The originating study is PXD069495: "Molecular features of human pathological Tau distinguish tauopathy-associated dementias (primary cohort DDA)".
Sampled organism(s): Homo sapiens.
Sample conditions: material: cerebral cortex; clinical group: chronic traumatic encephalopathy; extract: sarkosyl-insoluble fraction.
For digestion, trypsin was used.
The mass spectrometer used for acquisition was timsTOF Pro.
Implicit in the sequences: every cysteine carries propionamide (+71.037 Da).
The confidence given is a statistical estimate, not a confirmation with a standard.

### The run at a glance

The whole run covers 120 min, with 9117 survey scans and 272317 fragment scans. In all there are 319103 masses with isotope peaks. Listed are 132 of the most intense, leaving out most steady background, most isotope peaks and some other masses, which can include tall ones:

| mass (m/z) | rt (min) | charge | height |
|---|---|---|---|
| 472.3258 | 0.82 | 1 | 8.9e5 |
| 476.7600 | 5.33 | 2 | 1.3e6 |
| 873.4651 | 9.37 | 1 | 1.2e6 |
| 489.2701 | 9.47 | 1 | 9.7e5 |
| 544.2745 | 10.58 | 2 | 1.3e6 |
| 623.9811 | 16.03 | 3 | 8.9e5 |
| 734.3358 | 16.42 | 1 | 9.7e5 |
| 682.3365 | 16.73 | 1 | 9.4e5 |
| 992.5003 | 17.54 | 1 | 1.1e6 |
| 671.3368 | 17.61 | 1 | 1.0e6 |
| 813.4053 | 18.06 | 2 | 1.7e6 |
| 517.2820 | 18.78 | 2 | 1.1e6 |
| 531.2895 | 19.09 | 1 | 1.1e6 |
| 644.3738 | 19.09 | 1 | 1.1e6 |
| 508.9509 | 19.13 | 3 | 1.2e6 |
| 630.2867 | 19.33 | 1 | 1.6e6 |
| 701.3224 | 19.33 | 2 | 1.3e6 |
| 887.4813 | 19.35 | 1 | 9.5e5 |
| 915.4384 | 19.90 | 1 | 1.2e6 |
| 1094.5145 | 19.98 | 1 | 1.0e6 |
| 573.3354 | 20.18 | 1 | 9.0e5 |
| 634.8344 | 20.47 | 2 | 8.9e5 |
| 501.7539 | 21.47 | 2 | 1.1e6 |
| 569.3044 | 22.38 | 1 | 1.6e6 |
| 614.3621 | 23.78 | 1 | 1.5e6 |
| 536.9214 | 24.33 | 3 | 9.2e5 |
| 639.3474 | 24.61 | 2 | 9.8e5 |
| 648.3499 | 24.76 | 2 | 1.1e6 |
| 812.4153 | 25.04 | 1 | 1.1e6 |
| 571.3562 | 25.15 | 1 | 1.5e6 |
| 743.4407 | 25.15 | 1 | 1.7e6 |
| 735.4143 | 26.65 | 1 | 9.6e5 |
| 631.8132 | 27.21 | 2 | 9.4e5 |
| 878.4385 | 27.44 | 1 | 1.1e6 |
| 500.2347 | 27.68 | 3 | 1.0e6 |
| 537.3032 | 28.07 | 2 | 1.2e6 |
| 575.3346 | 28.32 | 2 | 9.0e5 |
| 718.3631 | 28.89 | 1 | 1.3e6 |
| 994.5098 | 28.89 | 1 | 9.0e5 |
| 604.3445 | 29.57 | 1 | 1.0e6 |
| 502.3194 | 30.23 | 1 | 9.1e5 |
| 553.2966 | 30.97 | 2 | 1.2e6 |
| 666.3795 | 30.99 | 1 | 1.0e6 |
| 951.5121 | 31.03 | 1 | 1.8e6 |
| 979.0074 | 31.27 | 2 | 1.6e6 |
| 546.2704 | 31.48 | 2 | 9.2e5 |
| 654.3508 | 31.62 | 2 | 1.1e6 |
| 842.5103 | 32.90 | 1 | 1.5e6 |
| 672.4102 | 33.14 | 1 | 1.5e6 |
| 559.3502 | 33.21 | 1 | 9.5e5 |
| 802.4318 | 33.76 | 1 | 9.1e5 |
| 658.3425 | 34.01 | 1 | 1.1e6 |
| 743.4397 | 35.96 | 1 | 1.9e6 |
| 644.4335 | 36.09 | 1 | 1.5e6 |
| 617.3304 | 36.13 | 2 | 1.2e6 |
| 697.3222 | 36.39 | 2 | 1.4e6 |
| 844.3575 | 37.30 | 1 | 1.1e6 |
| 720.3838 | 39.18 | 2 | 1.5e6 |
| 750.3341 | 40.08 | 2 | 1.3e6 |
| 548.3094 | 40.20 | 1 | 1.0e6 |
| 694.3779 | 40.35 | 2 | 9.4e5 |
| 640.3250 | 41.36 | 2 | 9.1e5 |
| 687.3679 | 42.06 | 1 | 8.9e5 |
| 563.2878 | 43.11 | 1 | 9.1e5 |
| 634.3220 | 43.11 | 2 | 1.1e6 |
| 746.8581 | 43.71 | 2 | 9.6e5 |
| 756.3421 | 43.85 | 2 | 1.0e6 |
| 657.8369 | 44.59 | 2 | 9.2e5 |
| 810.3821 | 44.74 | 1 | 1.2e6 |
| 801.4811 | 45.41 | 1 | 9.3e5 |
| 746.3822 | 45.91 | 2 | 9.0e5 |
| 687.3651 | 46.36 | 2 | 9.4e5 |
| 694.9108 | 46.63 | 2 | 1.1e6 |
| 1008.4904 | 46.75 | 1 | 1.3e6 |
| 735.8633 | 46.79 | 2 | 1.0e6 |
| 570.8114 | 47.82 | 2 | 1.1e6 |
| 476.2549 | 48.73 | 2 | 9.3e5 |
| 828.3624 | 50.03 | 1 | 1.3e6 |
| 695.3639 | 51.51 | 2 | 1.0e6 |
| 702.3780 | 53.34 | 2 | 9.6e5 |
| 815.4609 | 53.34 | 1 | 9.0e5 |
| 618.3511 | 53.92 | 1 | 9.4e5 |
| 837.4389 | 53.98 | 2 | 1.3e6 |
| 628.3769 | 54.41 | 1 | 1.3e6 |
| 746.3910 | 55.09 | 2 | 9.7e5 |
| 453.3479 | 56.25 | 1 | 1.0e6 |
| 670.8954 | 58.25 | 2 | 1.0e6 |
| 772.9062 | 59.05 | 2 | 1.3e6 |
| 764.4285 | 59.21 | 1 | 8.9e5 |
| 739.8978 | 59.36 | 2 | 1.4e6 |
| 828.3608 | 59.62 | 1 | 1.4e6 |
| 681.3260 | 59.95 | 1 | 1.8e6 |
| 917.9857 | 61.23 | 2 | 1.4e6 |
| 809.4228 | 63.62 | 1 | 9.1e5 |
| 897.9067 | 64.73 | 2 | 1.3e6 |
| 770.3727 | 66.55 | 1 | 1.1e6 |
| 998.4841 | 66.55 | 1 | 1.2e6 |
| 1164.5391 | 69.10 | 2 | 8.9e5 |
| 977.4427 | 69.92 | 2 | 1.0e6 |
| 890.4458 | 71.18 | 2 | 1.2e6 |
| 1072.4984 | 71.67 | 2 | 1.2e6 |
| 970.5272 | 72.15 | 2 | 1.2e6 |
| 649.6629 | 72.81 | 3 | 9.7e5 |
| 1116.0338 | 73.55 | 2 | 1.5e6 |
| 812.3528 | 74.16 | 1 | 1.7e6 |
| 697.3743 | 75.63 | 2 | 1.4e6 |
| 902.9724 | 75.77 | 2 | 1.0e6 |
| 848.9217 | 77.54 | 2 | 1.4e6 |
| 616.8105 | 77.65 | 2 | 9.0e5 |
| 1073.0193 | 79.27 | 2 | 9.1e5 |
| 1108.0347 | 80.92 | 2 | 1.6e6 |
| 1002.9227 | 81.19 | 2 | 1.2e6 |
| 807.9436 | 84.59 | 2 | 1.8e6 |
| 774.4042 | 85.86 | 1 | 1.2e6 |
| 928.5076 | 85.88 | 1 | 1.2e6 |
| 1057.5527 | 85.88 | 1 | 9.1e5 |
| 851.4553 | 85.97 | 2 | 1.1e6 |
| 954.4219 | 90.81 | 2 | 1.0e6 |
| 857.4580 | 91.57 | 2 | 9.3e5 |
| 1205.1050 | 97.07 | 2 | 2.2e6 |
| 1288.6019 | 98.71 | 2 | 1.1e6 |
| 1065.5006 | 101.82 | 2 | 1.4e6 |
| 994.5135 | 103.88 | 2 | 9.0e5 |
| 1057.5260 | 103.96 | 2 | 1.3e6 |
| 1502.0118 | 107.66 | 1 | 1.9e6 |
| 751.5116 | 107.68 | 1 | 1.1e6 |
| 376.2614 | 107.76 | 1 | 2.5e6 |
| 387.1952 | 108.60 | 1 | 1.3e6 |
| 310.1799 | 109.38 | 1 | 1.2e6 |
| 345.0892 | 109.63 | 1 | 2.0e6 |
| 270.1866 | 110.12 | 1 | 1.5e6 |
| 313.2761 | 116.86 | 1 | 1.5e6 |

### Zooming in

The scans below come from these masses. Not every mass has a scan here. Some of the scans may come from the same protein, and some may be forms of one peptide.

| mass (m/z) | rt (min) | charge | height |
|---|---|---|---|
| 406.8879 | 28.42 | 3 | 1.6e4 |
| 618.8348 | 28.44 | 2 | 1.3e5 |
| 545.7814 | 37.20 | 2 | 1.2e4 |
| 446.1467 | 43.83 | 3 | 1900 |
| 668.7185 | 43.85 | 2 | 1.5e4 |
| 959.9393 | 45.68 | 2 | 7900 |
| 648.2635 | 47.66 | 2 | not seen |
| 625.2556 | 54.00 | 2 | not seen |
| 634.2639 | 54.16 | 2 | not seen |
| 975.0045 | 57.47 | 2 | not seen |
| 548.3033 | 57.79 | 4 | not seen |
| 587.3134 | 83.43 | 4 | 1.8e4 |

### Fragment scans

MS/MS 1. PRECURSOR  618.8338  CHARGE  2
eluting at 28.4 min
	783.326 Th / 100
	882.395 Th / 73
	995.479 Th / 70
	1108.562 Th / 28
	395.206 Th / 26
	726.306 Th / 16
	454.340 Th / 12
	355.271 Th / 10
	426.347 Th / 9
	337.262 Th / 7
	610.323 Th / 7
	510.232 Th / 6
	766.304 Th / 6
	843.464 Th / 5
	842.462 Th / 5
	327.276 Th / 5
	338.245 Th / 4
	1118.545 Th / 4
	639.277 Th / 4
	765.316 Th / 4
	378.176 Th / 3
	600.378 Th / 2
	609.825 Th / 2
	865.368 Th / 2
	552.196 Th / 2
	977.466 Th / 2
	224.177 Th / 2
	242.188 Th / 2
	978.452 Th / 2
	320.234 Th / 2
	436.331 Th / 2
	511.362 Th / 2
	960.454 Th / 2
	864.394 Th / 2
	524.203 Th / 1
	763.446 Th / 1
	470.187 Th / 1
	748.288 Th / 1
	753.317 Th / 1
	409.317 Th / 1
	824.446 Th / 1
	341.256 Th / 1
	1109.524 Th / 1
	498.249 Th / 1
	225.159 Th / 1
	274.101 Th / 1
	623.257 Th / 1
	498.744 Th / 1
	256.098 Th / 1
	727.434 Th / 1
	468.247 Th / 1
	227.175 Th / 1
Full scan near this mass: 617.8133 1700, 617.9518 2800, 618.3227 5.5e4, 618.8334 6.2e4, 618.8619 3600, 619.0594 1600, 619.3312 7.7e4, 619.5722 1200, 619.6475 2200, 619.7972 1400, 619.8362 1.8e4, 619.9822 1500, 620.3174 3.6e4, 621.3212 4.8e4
Fragment matches: {"y3 +YGR": 395.206, "y4 +D": 510.232, "y5 +E": 639.277, "y6 +S": 726.306, "y7 +G": 783.326, "y8 +V": 882.395, "y9 +L": 995.479, "y9^2": 498.249, "y10 +L": 1108.562, "b2 +KL": 242.188, "b3 +L": 355.271, "b4 +V": 454.340, "b5 +G": 511.362, "b7 +SE": 727.434, "b8 +D": 842.462, "y3-NH3": 378.176, "y7-H2O": 765.316, "y7-NH3": 766.304, "y8-H2O": 864.394, "y8-NH3": 865.368, "y9-H2O": 977.466, "y9-NH3": 978.452, "b2-H2O": 224.177, "b2-NH3": 225.159, "b3-H2O": 337.262, "b3-NH3": 338.245, "b4-H2O": 436.331, "b8-H2O": 824.446, "a3": 327.276, "a4": 426.347, "prec-H2O^2": 609.825, "prec-NH3^2": 610.323, "internal-LL": 227.175, "b8 isotope": 843.464}
Interpretation: KLLVGSEDYGR
ID confidence: 99%
From: Spectrin alpha chain, non-erythrocytic 1 (SPTAN1, Q13813)

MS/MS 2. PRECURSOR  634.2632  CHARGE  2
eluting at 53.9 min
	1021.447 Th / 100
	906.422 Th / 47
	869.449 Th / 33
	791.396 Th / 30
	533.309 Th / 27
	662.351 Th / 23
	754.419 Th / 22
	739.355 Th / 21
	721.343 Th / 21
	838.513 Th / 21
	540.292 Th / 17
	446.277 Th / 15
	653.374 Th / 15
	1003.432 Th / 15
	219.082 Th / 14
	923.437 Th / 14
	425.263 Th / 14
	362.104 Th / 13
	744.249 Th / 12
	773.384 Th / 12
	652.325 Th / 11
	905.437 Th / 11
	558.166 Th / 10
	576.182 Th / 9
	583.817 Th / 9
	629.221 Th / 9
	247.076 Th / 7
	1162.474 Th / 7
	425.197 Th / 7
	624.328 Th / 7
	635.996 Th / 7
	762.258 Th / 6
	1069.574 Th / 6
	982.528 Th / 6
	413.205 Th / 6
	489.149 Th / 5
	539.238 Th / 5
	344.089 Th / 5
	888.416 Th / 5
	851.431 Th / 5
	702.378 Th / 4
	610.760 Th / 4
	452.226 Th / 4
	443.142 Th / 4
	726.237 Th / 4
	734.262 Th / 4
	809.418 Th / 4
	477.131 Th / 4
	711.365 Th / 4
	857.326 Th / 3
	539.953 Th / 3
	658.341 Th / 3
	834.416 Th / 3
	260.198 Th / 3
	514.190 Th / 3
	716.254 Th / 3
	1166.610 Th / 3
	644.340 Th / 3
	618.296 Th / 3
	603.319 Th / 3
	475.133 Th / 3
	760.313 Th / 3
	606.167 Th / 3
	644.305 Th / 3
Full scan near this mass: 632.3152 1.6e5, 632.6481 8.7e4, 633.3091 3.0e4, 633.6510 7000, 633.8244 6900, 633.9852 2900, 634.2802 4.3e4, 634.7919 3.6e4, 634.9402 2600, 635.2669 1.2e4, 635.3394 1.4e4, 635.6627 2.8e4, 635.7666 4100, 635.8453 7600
Fragment matches: {"y2 +IK": 260.198, "y3 +W": 446.277, "y4 +S": 533.309, "y5 +E": 662.351, "y6 +E": 791.396, "y7 +D": 906.422, "y8 +D": 1021.447, "b2 +DM": 247.076, "b3 +D": 362.104, "b4 +D": 477.131, "b5 +E": 606.167, "y5-H2O": 644.340, "y6-H2O": 773.384, "y7-H2O": 888.416, "y8-H2O": 1003.432, "b3-H2O": 344.089, "a2": 219.082, "internal-DDEE": 489.149}
Interpretation: DMDDEESWIK
ID confidence: 99%
From: Spectrin alpha chain, non-erythrocytic 1 (SPTAN1, Q13813)

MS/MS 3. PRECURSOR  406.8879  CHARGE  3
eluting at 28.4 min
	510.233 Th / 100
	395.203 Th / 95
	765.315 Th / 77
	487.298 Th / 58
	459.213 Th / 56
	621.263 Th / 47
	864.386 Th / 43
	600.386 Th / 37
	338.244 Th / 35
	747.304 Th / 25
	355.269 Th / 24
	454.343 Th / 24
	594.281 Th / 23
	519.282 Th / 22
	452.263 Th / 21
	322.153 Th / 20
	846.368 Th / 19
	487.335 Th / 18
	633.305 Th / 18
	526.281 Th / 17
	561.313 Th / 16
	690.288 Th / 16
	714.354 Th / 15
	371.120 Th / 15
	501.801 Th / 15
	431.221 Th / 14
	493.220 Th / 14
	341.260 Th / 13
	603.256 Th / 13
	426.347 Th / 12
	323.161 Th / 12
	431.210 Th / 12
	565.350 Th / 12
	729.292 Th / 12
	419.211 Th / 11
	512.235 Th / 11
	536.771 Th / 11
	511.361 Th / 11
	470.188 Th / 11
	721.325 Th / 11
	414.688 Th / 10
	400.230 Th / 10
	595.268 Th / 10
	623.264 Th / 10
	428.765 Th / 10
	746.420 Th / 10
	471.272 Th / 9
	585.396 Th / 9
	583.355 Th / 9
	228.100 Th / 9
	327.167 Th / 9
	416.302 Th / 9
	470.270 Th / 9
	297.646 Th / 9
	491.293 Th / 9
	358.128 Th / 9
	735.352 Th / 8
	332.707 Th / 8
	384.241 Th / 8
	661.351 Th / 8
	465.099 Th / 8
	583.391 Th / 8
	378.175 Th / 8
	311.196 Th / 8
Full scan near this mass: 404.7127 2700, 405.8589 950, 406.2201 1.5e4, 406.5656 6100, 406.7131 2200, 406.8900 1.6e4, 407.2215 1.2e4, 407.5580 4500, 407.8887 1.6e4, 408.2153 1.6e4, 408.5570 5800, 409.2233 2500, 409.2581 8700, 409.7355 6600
Relative to scan 1, this peptide measures about 18.01 Da lighter. Recurring here: scan 1's b3, b4, b5, y3 and y4. Moved by the same mass: that scan's y5 to 621.263, y7 to 765.315, y8 to 864.386.
Fragment matches: {"y3 +YGR": 395.203, "y4 +D": 510.233, "y5 +E[Dehydrated]": 621.263, "y7 +GS": 765.315, "y8 +V": 864.386, "b3 +KLL": 355.269, "b4 +V": 454.343, "b5 +G": 511.361, "y3-NH3": 378.175, "y5-H2O": 603.256, "y6-H2O": 690.288, "y7-H2O": 747.304, "y8-H2O": 846.368, "y10-H2O^2": 536.771, "b3-NH3": 338.244, "a4": 426.347, "internal-GSE[Dehydrated]D": 371.120}
Interpretation: KLLVGSE[Dehydrated]DYGR
ID confidence: 85%
Close rivals: other, probability 15%
From: Spectrin alpha chain, non-erythrocytic 1 (SPTAN1, Q13813)

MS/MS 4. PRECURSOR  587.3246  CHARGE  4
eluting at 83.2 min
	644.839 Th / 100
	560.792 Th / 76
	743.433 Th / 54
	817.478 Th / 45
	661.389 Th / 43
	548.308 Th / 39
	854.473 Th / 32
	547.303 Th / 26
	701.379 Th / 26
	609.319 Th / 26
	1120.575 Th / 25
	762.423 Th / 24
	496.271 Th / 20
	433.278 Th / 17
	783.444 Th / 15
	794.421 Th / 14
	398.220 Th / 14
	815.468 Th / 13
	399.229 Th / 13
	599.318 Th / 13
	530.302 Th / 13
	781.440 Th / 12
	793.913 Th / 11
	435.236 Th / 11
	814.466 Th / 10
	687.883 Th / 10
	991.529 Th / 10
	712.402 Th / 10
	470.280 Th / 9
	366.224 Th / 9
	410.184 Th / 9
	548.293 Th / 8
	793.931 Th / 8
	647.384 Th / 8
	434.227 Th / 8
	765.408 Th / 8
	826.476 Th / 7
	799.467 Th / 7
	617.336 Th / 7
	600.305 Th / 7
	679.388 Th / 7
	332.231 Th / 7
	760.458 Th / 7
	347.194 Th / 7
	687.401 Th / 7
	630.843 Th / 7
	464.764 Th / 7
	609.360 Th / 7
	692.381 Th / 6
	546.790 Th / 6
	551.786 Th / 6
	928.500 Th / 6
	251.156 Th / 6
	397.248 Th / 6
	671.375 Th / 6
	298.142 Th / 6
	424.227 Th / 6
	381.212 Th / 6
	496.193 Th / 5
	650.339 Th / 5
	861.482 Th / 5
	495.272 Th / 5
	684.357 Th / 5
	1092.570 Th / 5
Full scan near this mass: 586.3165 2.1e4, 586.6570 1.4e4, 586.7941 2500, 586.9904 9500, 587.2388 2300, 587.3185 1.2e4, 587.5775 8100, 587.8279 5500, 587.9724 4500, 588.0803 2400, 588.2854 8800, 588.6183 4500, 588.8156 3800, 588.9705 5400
Fragment matches: {"y3 +GKK": 332.231, "y4 +T": 433.278, "y5 +D": 548.308, "y6 +L": 661.389, "y7 +V": 760.458, "y8 +G": 817.478, "b5": 599.318, "b6 +L": 712.402, "b7 +A": 783.444, "b8 +A": 854.473, "b9 +H": 991.529, "b9^2": 496.271, "b10 +E": 1120.575, "b10^2": 560.792, "b11^2 +P": 609.319, "b12^2 +A": 644.839, "b13^2 +I": 701.379, "b14^2 +Q": 765.408, "b15^2 +G": 793.913, "y7-NH3": 743.433, "y8-H2O": 799.467, "y9-NH3^2": 464.764, "b10-H2O^2": 551.786, "b13-H2O^2": 692.381, "a8": 826.476, "internal-EPA": 298.142, "b15^2 isotope": 794.421}
Interpretation: RLEAELAAHEPAIQGVLDTGKK
ID confidence: 99%
From: Spectrin alpha chain, non-erythrocytic 1 (SPTAN1, Q13813)
Another precursor seems to contribute: IHFPLATYAPVISAEK, charge 3, m/z 586.32; its peaks: y3 347.194, b3 398.220, y4 434.227, b4 495.272, y8 814.466

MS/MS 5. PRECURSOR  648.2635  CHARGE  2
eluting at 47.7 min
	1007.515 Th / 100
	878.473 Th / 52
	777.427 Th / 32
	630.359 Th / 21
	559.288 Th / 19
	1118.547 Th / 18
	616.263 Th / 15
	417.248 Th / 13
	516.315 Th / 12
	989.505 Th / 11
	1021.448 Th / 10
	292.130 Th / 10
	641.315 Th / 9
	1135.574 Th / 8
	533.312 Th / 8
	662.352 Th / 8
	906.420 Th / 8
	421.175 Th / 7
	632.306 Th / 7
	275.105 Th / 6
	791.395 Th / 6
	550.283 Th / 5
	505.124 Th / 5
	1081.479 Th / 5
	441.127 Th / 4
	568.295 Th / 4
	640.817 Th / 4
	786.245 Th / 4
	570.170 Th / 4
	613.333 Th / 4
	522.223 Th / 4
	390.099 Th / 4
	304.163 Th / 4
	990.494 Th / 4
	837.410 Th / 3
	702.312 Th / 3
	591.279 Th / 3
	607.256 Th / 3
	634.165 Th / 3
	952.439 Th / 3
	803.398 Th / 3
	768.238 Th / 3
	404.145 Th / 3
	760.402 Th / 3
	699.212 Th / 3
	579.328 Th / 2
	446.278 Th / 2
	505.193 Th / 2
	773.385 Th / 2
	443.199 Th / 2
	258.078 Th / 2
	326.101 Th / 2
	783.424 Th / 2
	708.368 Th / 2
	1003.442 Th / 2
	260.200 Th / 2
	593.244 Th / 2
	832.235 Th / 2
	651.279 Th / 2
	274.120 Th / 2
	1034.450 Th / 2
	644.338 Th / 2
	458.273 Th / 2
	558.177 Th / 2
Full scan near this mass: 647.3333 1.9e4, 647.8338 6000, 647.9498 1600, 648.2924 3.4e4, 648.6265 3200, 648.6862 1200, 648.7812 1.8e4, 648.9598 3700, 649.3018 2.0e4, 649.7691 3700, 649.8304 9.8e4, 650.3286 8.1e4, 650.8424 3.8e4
Fragment matches: {"y2 +IK": 260.200, "y3 +W": 446.278, "y4 +S": 533.312, "y5 +E": 662.352, "y6 +E": 791.395, "y7 +D": 906.420, "y8 +D": 1021.448, "b3 +[Formyl]-DMD": 390.099, "b4 +D": 505.124, "b5 +E": 634.165, "y5-H2O": 644.338, "y6-H2O": 773.385, "y8-H2O": 1003.442, "b7-H2O": 832.235}
Interpretation: [Formyl]-DMDDEESWIK
ID confidence: 40%
Close rivals: other, probability 60%
From: Spectrin alpha chain, non-erythrocytic 1 (SPTAN1, Q13813), if the peptide is right

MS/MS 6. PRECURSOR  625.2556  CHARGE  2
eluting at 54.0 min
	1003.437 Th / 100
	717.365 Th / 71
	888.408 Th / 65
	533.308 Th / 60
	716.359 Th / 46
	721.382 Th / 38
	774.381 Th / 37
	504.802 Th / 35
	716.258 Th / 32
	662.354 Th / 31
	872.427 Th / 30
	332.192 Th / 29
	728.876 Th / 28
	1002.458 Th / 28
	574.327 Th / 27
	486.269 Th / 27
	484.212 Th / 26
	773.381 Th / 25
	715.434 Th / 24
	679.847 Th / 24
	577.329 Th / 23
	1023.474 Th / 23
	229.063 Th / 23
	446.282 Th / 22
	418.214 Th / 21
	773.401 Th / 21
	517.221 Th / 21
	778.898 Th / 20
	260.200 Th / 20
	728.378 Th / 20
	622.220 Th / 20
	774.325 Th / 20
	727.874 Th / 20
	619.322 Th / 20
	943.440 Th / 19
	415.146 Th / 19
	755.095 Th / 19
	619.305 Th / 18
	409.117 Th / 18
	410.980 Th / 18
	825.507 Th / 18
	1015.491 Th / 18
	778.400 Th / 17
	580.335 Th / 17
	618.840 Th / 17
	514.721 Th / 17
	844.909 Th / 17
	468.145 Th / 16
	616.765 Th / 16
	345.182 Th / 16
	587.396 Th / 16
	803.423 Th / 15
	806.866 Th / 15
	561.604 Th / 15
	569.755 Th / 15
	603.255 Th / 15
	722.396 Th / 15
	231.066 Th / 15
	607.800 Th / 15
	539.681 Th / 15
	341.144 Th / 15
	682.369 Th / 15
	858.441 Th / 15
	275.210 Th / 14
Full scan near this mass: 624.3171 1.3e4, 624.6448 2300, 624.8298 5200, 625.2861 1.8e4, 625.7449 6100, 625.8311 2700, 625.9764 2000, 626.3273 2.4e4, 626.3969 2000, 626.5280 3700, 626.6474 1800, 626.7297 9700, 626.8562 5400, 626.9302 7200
Relative to scan 2, the neutral mass is about 18.02 Da lighter. Recurring here: scan 2's y2, y3, y4 and y5. Moved by the same mass: scan 2's y6 to 773.381, y7 to 888.408, y8 to 1003.437.
Fragment matches: {"y2 +IK": 260.200, "y3 +W": 446.282, "y4 +S": 533.308, "y5 +E": 662.354, "y6 +E[Dehydrated]": 773.381, "y7 +D": 888.408, "y8 +D": 1003.437, "b2-H2O": 229.063}
Interpretation: DMDDE[Dehydrated]ESWIK
ID confidence: 65%
Close rivals: DMDD[Dehydrated]EESWIK, probability 20%; other, probability 15%
From: Spectrin alpha chain, non-erythrocytic 1 (SPTAN1, Q13813)

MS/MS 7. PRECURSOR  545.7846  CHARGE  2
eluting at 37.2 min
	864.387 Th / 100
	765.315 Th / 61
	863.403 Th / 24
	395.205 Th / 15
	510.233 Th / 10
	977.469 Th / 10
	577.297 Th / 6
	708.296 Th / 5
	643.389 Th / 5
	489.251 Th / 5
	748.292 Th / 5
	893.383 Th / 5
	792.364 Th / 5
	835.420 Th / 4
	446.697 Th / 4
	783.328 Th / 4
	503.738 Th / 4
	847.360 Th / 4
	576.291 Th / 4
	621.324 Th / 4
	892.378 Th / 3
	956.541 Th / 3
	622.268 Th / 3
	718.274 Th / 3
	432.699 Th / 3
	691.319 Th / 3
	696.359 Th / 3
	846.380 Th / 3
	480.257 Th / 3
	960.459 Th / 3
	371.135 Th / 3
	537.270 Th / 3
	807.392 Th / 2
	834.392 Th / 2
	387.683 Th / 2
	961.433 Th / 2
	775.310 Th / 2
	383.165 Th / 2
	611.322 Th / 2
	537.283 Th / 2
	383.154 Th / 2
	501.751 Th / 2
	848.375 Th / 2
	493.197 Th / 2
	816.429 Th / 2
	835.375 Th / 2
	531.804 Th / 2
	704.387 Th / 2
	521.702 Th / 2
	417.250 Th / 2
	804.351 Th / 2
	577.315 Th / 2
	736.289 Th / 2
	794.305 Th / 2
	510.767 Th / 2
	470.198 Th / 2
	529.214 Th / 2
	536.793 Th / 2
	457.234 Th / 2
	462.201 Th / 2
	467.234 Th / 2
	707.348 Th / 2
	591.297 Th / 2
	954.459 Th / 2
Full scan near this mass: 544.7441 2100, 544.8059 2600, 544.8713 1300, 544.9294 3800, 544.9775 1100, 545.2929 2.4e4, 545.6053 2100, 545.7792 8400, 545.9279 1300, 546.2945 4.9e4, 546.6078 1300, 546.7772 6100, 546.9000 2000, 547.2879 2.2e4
Against scan 3, this peptide measures about 128.09 Da lighter. The peaks in common include that scan's y3, y4, y7 and y8.
Fragment matches: {"y3 +YGR": 395.205, "y4 +D": 510.233, "y6 +S[Dehydrated]E": 708.296, "y7 +G": 765.315, "y7^2": 383.165, "y8 +V": 864.387, "y8^2": 432.699, "y9 +L": 977.469, "b7": 696.359, "y7-NH3": 748.292, "y8-H2O": 846.380, "y8-NH3": 847.360, "prec-NH3^2": 537.270}
Interpretation: LLVGS[Dehydrated]EDYGR
ID confidence: 50%
Close rivals: LLVGSE[Dehydrated]DYGR, probability 35%
From: Spectrin alpha chain, non-erythrocytic 1 (SPTAN1, Q13813)

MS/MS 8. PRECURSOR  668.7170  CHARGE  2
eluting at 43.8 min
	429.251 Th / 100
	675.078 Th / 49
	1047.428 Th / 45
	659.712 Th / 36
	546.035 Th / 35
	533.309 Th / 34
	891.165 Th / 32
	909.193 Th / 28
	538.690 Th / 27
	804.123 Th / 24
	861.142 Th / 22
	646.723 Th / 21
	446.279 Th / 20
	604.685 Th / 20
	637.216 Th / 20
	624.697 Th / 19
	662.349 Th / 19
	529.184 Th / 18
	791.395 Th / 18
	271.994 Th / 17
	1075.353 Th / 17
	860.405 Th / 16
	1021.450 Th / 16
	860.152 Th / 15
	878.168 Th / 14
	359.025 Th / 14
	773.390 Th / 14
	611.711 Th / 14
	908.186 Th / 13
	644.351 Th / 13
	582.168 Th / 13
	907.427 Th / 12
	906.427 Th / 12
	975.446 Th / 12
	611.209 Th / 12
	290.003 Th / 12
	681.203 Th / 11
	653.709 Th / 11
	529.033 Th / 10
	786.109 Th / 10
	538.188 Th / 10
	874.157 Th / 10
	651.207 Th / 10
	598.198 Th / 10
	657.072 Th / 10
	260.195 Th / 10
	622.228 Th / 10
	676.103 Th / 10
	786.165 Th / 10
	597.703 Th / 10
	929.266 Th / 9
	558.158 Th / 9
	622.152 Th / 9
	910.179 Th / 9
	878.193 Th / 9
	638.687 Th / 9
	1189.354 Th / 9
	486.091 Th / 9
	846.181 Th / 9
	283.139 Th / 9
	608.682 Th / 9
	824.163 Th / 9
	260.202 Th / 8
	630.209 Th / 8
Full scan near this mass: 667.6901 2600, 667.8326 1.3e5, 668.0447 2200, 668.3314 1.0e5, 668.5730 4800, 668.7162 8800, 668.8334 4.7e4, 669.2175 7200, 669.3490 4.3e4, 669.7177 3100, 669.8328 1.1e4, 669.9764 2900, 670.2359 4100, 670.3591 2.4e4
Against scan 2, this peptide measures about 68.91 Da heavier. Recurring here: scan 2's y2, y3, y4, y5, y6, y7 and y8. Shifted by that mass: scan 2's b4 to 546.035, b5 to 675.078.
Fragment matches: {"y2 +IK": 260.195, "y3 +W": 446.279, "y4 +S": 533.309, "y5 +E": 662.349, "y6 +E": 791.395, "y7 +D": 906.427, "y8 +D": 1021.450, "b4": 546.035, "b5 +E": 675.078, "b6 +E": 804.123, "b7 +S": 891.165, "y3-NH3": 429.251, "y5-H2O": 644.351, "y6-H2O": 773.390, "b5-H2O": 657.072, "b6-H2O": 786.109, "prec-H2O^2": 659.712, "y7 isotope": 907.427}
Interpretation: DM[Oxidation]DDEESWIK plus an iron(III) ion in place of three protons (+52.911 Da), site not determined
ID confidence: 90%
From: Spectrin alpha chain, non-erythrocytic 1 (SPTAN1, Q13813)

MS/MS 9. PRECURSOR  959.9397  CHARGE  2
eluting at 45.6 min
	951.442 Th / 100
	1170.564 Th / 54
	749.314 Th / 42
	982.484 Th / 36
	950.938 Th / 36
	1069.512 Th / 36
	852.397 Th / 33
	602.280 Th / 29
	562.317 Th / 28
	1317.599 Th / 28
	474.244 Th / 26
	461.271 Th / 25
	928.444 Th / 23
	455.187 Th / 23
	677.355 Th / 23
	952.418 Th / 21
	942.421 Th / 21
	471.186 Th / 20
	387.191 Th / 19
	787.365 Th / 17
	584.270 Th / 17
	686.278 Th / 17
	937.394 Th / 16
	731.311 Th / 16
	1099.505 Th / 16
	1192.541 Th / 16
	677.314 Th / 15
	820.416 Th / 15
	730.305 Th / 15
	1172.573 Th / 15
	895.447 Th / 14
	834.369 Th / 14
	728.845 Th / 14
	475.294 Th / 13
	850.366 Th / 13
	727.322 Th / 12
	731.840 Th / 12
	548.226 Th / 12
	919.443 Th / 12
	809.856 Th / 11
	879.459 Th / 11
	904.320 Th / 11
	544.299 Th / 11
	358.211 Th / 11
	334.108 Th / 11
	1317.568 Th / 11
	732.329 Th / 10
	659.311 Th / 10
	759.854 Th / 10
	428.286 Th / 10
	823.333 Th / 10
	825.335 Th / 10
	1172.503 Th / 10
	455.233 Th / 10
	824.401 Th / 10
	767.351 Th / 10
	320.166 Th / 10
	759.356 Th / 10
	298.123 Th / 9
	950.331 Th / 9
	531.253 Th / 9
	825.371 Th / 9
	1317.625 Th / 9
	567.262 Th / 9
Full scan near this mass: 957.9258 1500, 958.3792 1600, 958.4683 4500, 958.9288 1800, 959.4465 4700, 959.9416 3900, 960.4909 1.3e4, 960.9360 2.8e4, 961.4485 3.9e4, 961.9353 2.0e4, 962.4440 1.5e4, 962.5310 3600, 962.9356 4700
Fragment matches: {"y4": 461.271, "y5 +T": 562.317, "y6 +D": 677.355, "y7 +F": 824.401, "y8 +A": 895.447, "y9 +S": 982.484, "y10 +S": 1069.512, "y11 +T": 1170.564, "y12 +M[Oxidation]": 1317.599, "y12^2": 659.311, "y14^2 +SL": 759.356, "y16^2 +AD": 852.397, "b6": 602.280, "b7 +M[Oxidation]": 749.314, "b8 +T": 850.366, "b9 +S": 937.394, "y5-H2O": 544.299, "b5-H2O": 471.186, "b6-H2O": 584.270, "b7-H2O": 731.311, "prec-H2O^2": 950.938, "prec-NH3^2": 951.442, "y14^2 isotope": 759.854}
Interpretation: SQADSLM[Oxidation]TSSAFDTSQVK
ID confidence: 99%
From: Spectrin alpha chain, non-erythrocytic 1 (SPTAN1, Q13813)

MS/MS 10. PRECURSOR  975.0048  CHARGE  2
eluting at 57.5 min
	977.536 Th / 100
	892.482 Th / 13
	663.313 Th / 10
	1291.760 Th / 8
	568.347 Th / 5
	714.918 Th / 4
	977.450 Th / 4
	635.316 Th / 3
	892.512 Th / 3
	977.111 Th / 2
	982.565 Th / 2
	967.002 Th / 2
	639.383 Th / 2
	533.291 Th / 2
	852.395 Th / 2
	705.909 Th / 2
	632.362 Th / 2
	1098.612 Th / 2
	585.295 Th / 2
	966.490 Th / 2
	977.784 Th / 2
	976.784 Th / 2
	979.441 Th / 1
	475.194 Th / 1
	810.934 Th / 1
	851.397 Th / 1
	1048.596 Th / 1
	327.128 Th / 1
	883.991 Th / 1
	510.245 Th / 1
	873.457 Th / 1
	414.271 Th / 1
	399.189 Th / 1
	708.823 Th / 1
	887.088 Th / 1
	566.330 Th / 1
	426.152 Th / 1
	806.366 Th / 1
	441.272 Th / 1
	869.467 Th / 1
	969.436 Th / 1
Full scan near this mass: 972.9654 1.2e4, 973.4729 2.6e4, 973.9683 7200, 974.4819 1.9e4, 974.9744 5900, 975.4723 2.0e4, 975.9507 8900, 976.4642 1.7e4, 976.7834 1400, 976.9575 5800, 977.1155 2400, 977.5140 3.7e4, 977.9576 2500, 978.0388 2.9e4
Fragment matches: {"y5": 533.291, "y6 +V": 632.362, "y11": 1098.612, "b6": 585.295, "b8 +HE": 851.397, "b10^2 +PA": 510.245, "prec-NH3^2": 966.490}
Interpretation: EAELAAHEPAIQGVLDTGK
ID confidence: 55%
Close rivals: other, probability 45%
From: Spectrin alpha chain, non-erythrocytic 1 (SPTAN1, Q13813), if the peptide is right

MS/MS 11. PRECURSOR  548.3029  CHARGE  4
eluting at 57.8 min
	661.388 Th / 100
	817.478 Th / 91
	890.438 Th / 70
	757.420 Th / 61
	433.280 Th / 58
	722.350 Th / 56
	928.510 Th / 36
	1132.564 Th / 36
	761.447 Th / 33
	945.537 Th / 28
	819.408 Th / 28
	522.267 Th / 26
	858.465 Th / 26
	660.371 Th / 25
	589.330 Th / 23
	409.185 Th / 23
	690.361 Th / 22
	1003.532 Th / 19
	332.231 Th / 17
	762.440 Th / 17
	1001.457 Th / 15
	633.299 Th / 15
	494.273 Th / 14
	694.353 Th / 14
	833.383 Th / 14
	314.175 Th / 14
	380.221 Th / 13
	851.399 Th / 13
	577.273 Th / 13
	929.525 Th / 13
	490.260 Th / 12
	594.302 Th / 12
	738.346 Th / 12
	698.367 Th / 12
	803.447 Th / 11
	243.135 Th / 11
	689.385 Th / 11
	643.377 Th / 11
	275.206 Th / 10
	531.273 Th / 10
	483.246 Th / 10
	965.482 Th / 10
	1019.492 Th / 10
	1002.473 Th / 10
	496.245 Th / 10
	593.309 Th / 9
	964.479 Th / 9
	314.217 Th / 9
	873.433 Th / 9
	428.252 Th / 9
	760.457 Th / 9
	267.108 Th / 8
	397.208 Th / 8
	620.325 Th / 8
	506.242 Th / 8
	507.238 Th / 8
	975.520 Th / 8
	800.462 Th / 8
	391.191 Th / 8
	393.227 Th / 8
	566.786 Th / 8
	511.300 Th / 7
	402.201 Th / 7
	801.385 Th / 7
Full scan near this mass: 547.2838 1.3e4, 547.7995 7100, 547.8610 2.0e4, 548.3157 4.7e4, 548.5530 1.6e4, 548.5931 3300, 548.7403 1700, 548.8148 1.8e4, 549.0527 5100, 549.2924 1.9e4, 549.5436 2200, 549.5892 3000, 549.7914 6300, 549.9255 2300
Compared with scan 4, the neutral mass is about 156.09 Da lighter. The peaks in common include that scan's y3, y4, y6, y7 and y8. Moved by the same mass, divided by the ion's charge: that scan's b10 to 964.479 (b9 here), b11^2 to 531.273 (b10^2 here), b12^2 to 566.786 (b11^2 here).
Fragment matches: {"y2 +KK": 275.206, "y3 +G": 332.231, "y4 +T": 433.280, "y6 +LD": 661.388, "y7 +V": 760.457, "y8 +G": 817.478, "y9 +Q": 945.537, "b2 +LE": 243.135, "b3 +A": 314.175, "b7": 698.367, "b9 +HE": 964.479, "b10^2 +P": 531.273, "b11 +A": 1132.564, "b11^2": 566.786, "y3-H2O": 314.217, "y6-H2O": 643.377, "y8-NH3": 800.462, "y9-NH3": 928.510, "b10-H2O^2": 522.267, "internal-LAAH": 393.227, "internal-DTGK": 402.201, "internal-AAHE": 409.185, "b9 isotope": 965.482}
Interpretation: LEAELAAHEPAIQGVLDTGKK
ID confidence: 99%
From: Spectrin alpha chain, non-erythrocytic 1 (SPTAN1, Q13813)

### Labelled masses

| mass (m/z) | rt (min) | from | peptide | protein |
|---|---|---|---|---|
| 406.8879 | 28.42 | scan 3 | KLLVGSE[Dehydrated]DYGR | SPTAN1 |
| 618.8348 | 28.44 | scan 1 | KLLVGSEDYGR | SPTAN1 |
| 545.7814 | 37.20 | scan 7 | LLVGS[Dehydrated]EDYGR (site uncertain) | SPTAN1 |
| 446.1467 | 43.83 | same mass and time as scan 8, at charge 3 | DM[Oxidation]DDEESWIK and an iron(III) ion in place of three protons (+52.911 Da), position not fixed by the fragments | SPTAN1 |
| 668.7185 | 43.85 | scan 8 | DM[Oxidation]DDEESWIK and an iron(III) ion in place of three protons (+52.911 Da), position not fixed by the fragments | SPTAN1 |
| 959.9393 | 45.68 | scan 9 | SQADSLM[Oxidation]TSSAFDTSQVK | SPTAN1 |
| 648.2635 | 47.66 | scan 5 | [Formyl]-DMDDEESWIK (only a guess) | SPTAN1, if the peptide is right |
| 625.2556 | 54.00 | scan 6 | DMDDE[Dehydrated]ESWIK (site uncertain) | SPTAN1 |
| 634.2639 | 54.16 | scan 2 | DMDDEESWIK | SPTAN1 |
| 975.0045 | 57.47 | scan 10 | EAELAAHEPAIQGVLDTGK (uncertain) | SPTAN1, if the peptide is right |
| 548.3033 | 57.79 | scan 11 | LEAELAAHEPAIQGVLDTGKK | SPTAN1 |
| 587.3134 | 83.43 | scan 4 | RLEAELAAHEPAIQGVLDTGKK | SPTAN1 |

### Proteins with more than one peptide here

- Scans 1, 2, 3, 4, 6, 7, 8, 9 and 11: 6 peptides of Spectrin alpha chain, non-erythrocytic 1 (SPTAN1, Q13813). These scans cover residues 1719-1736, 1772-1781, 1784-1794 and 1808-1829 of its 2472 residues. Scans 5 and 10 may belong here too.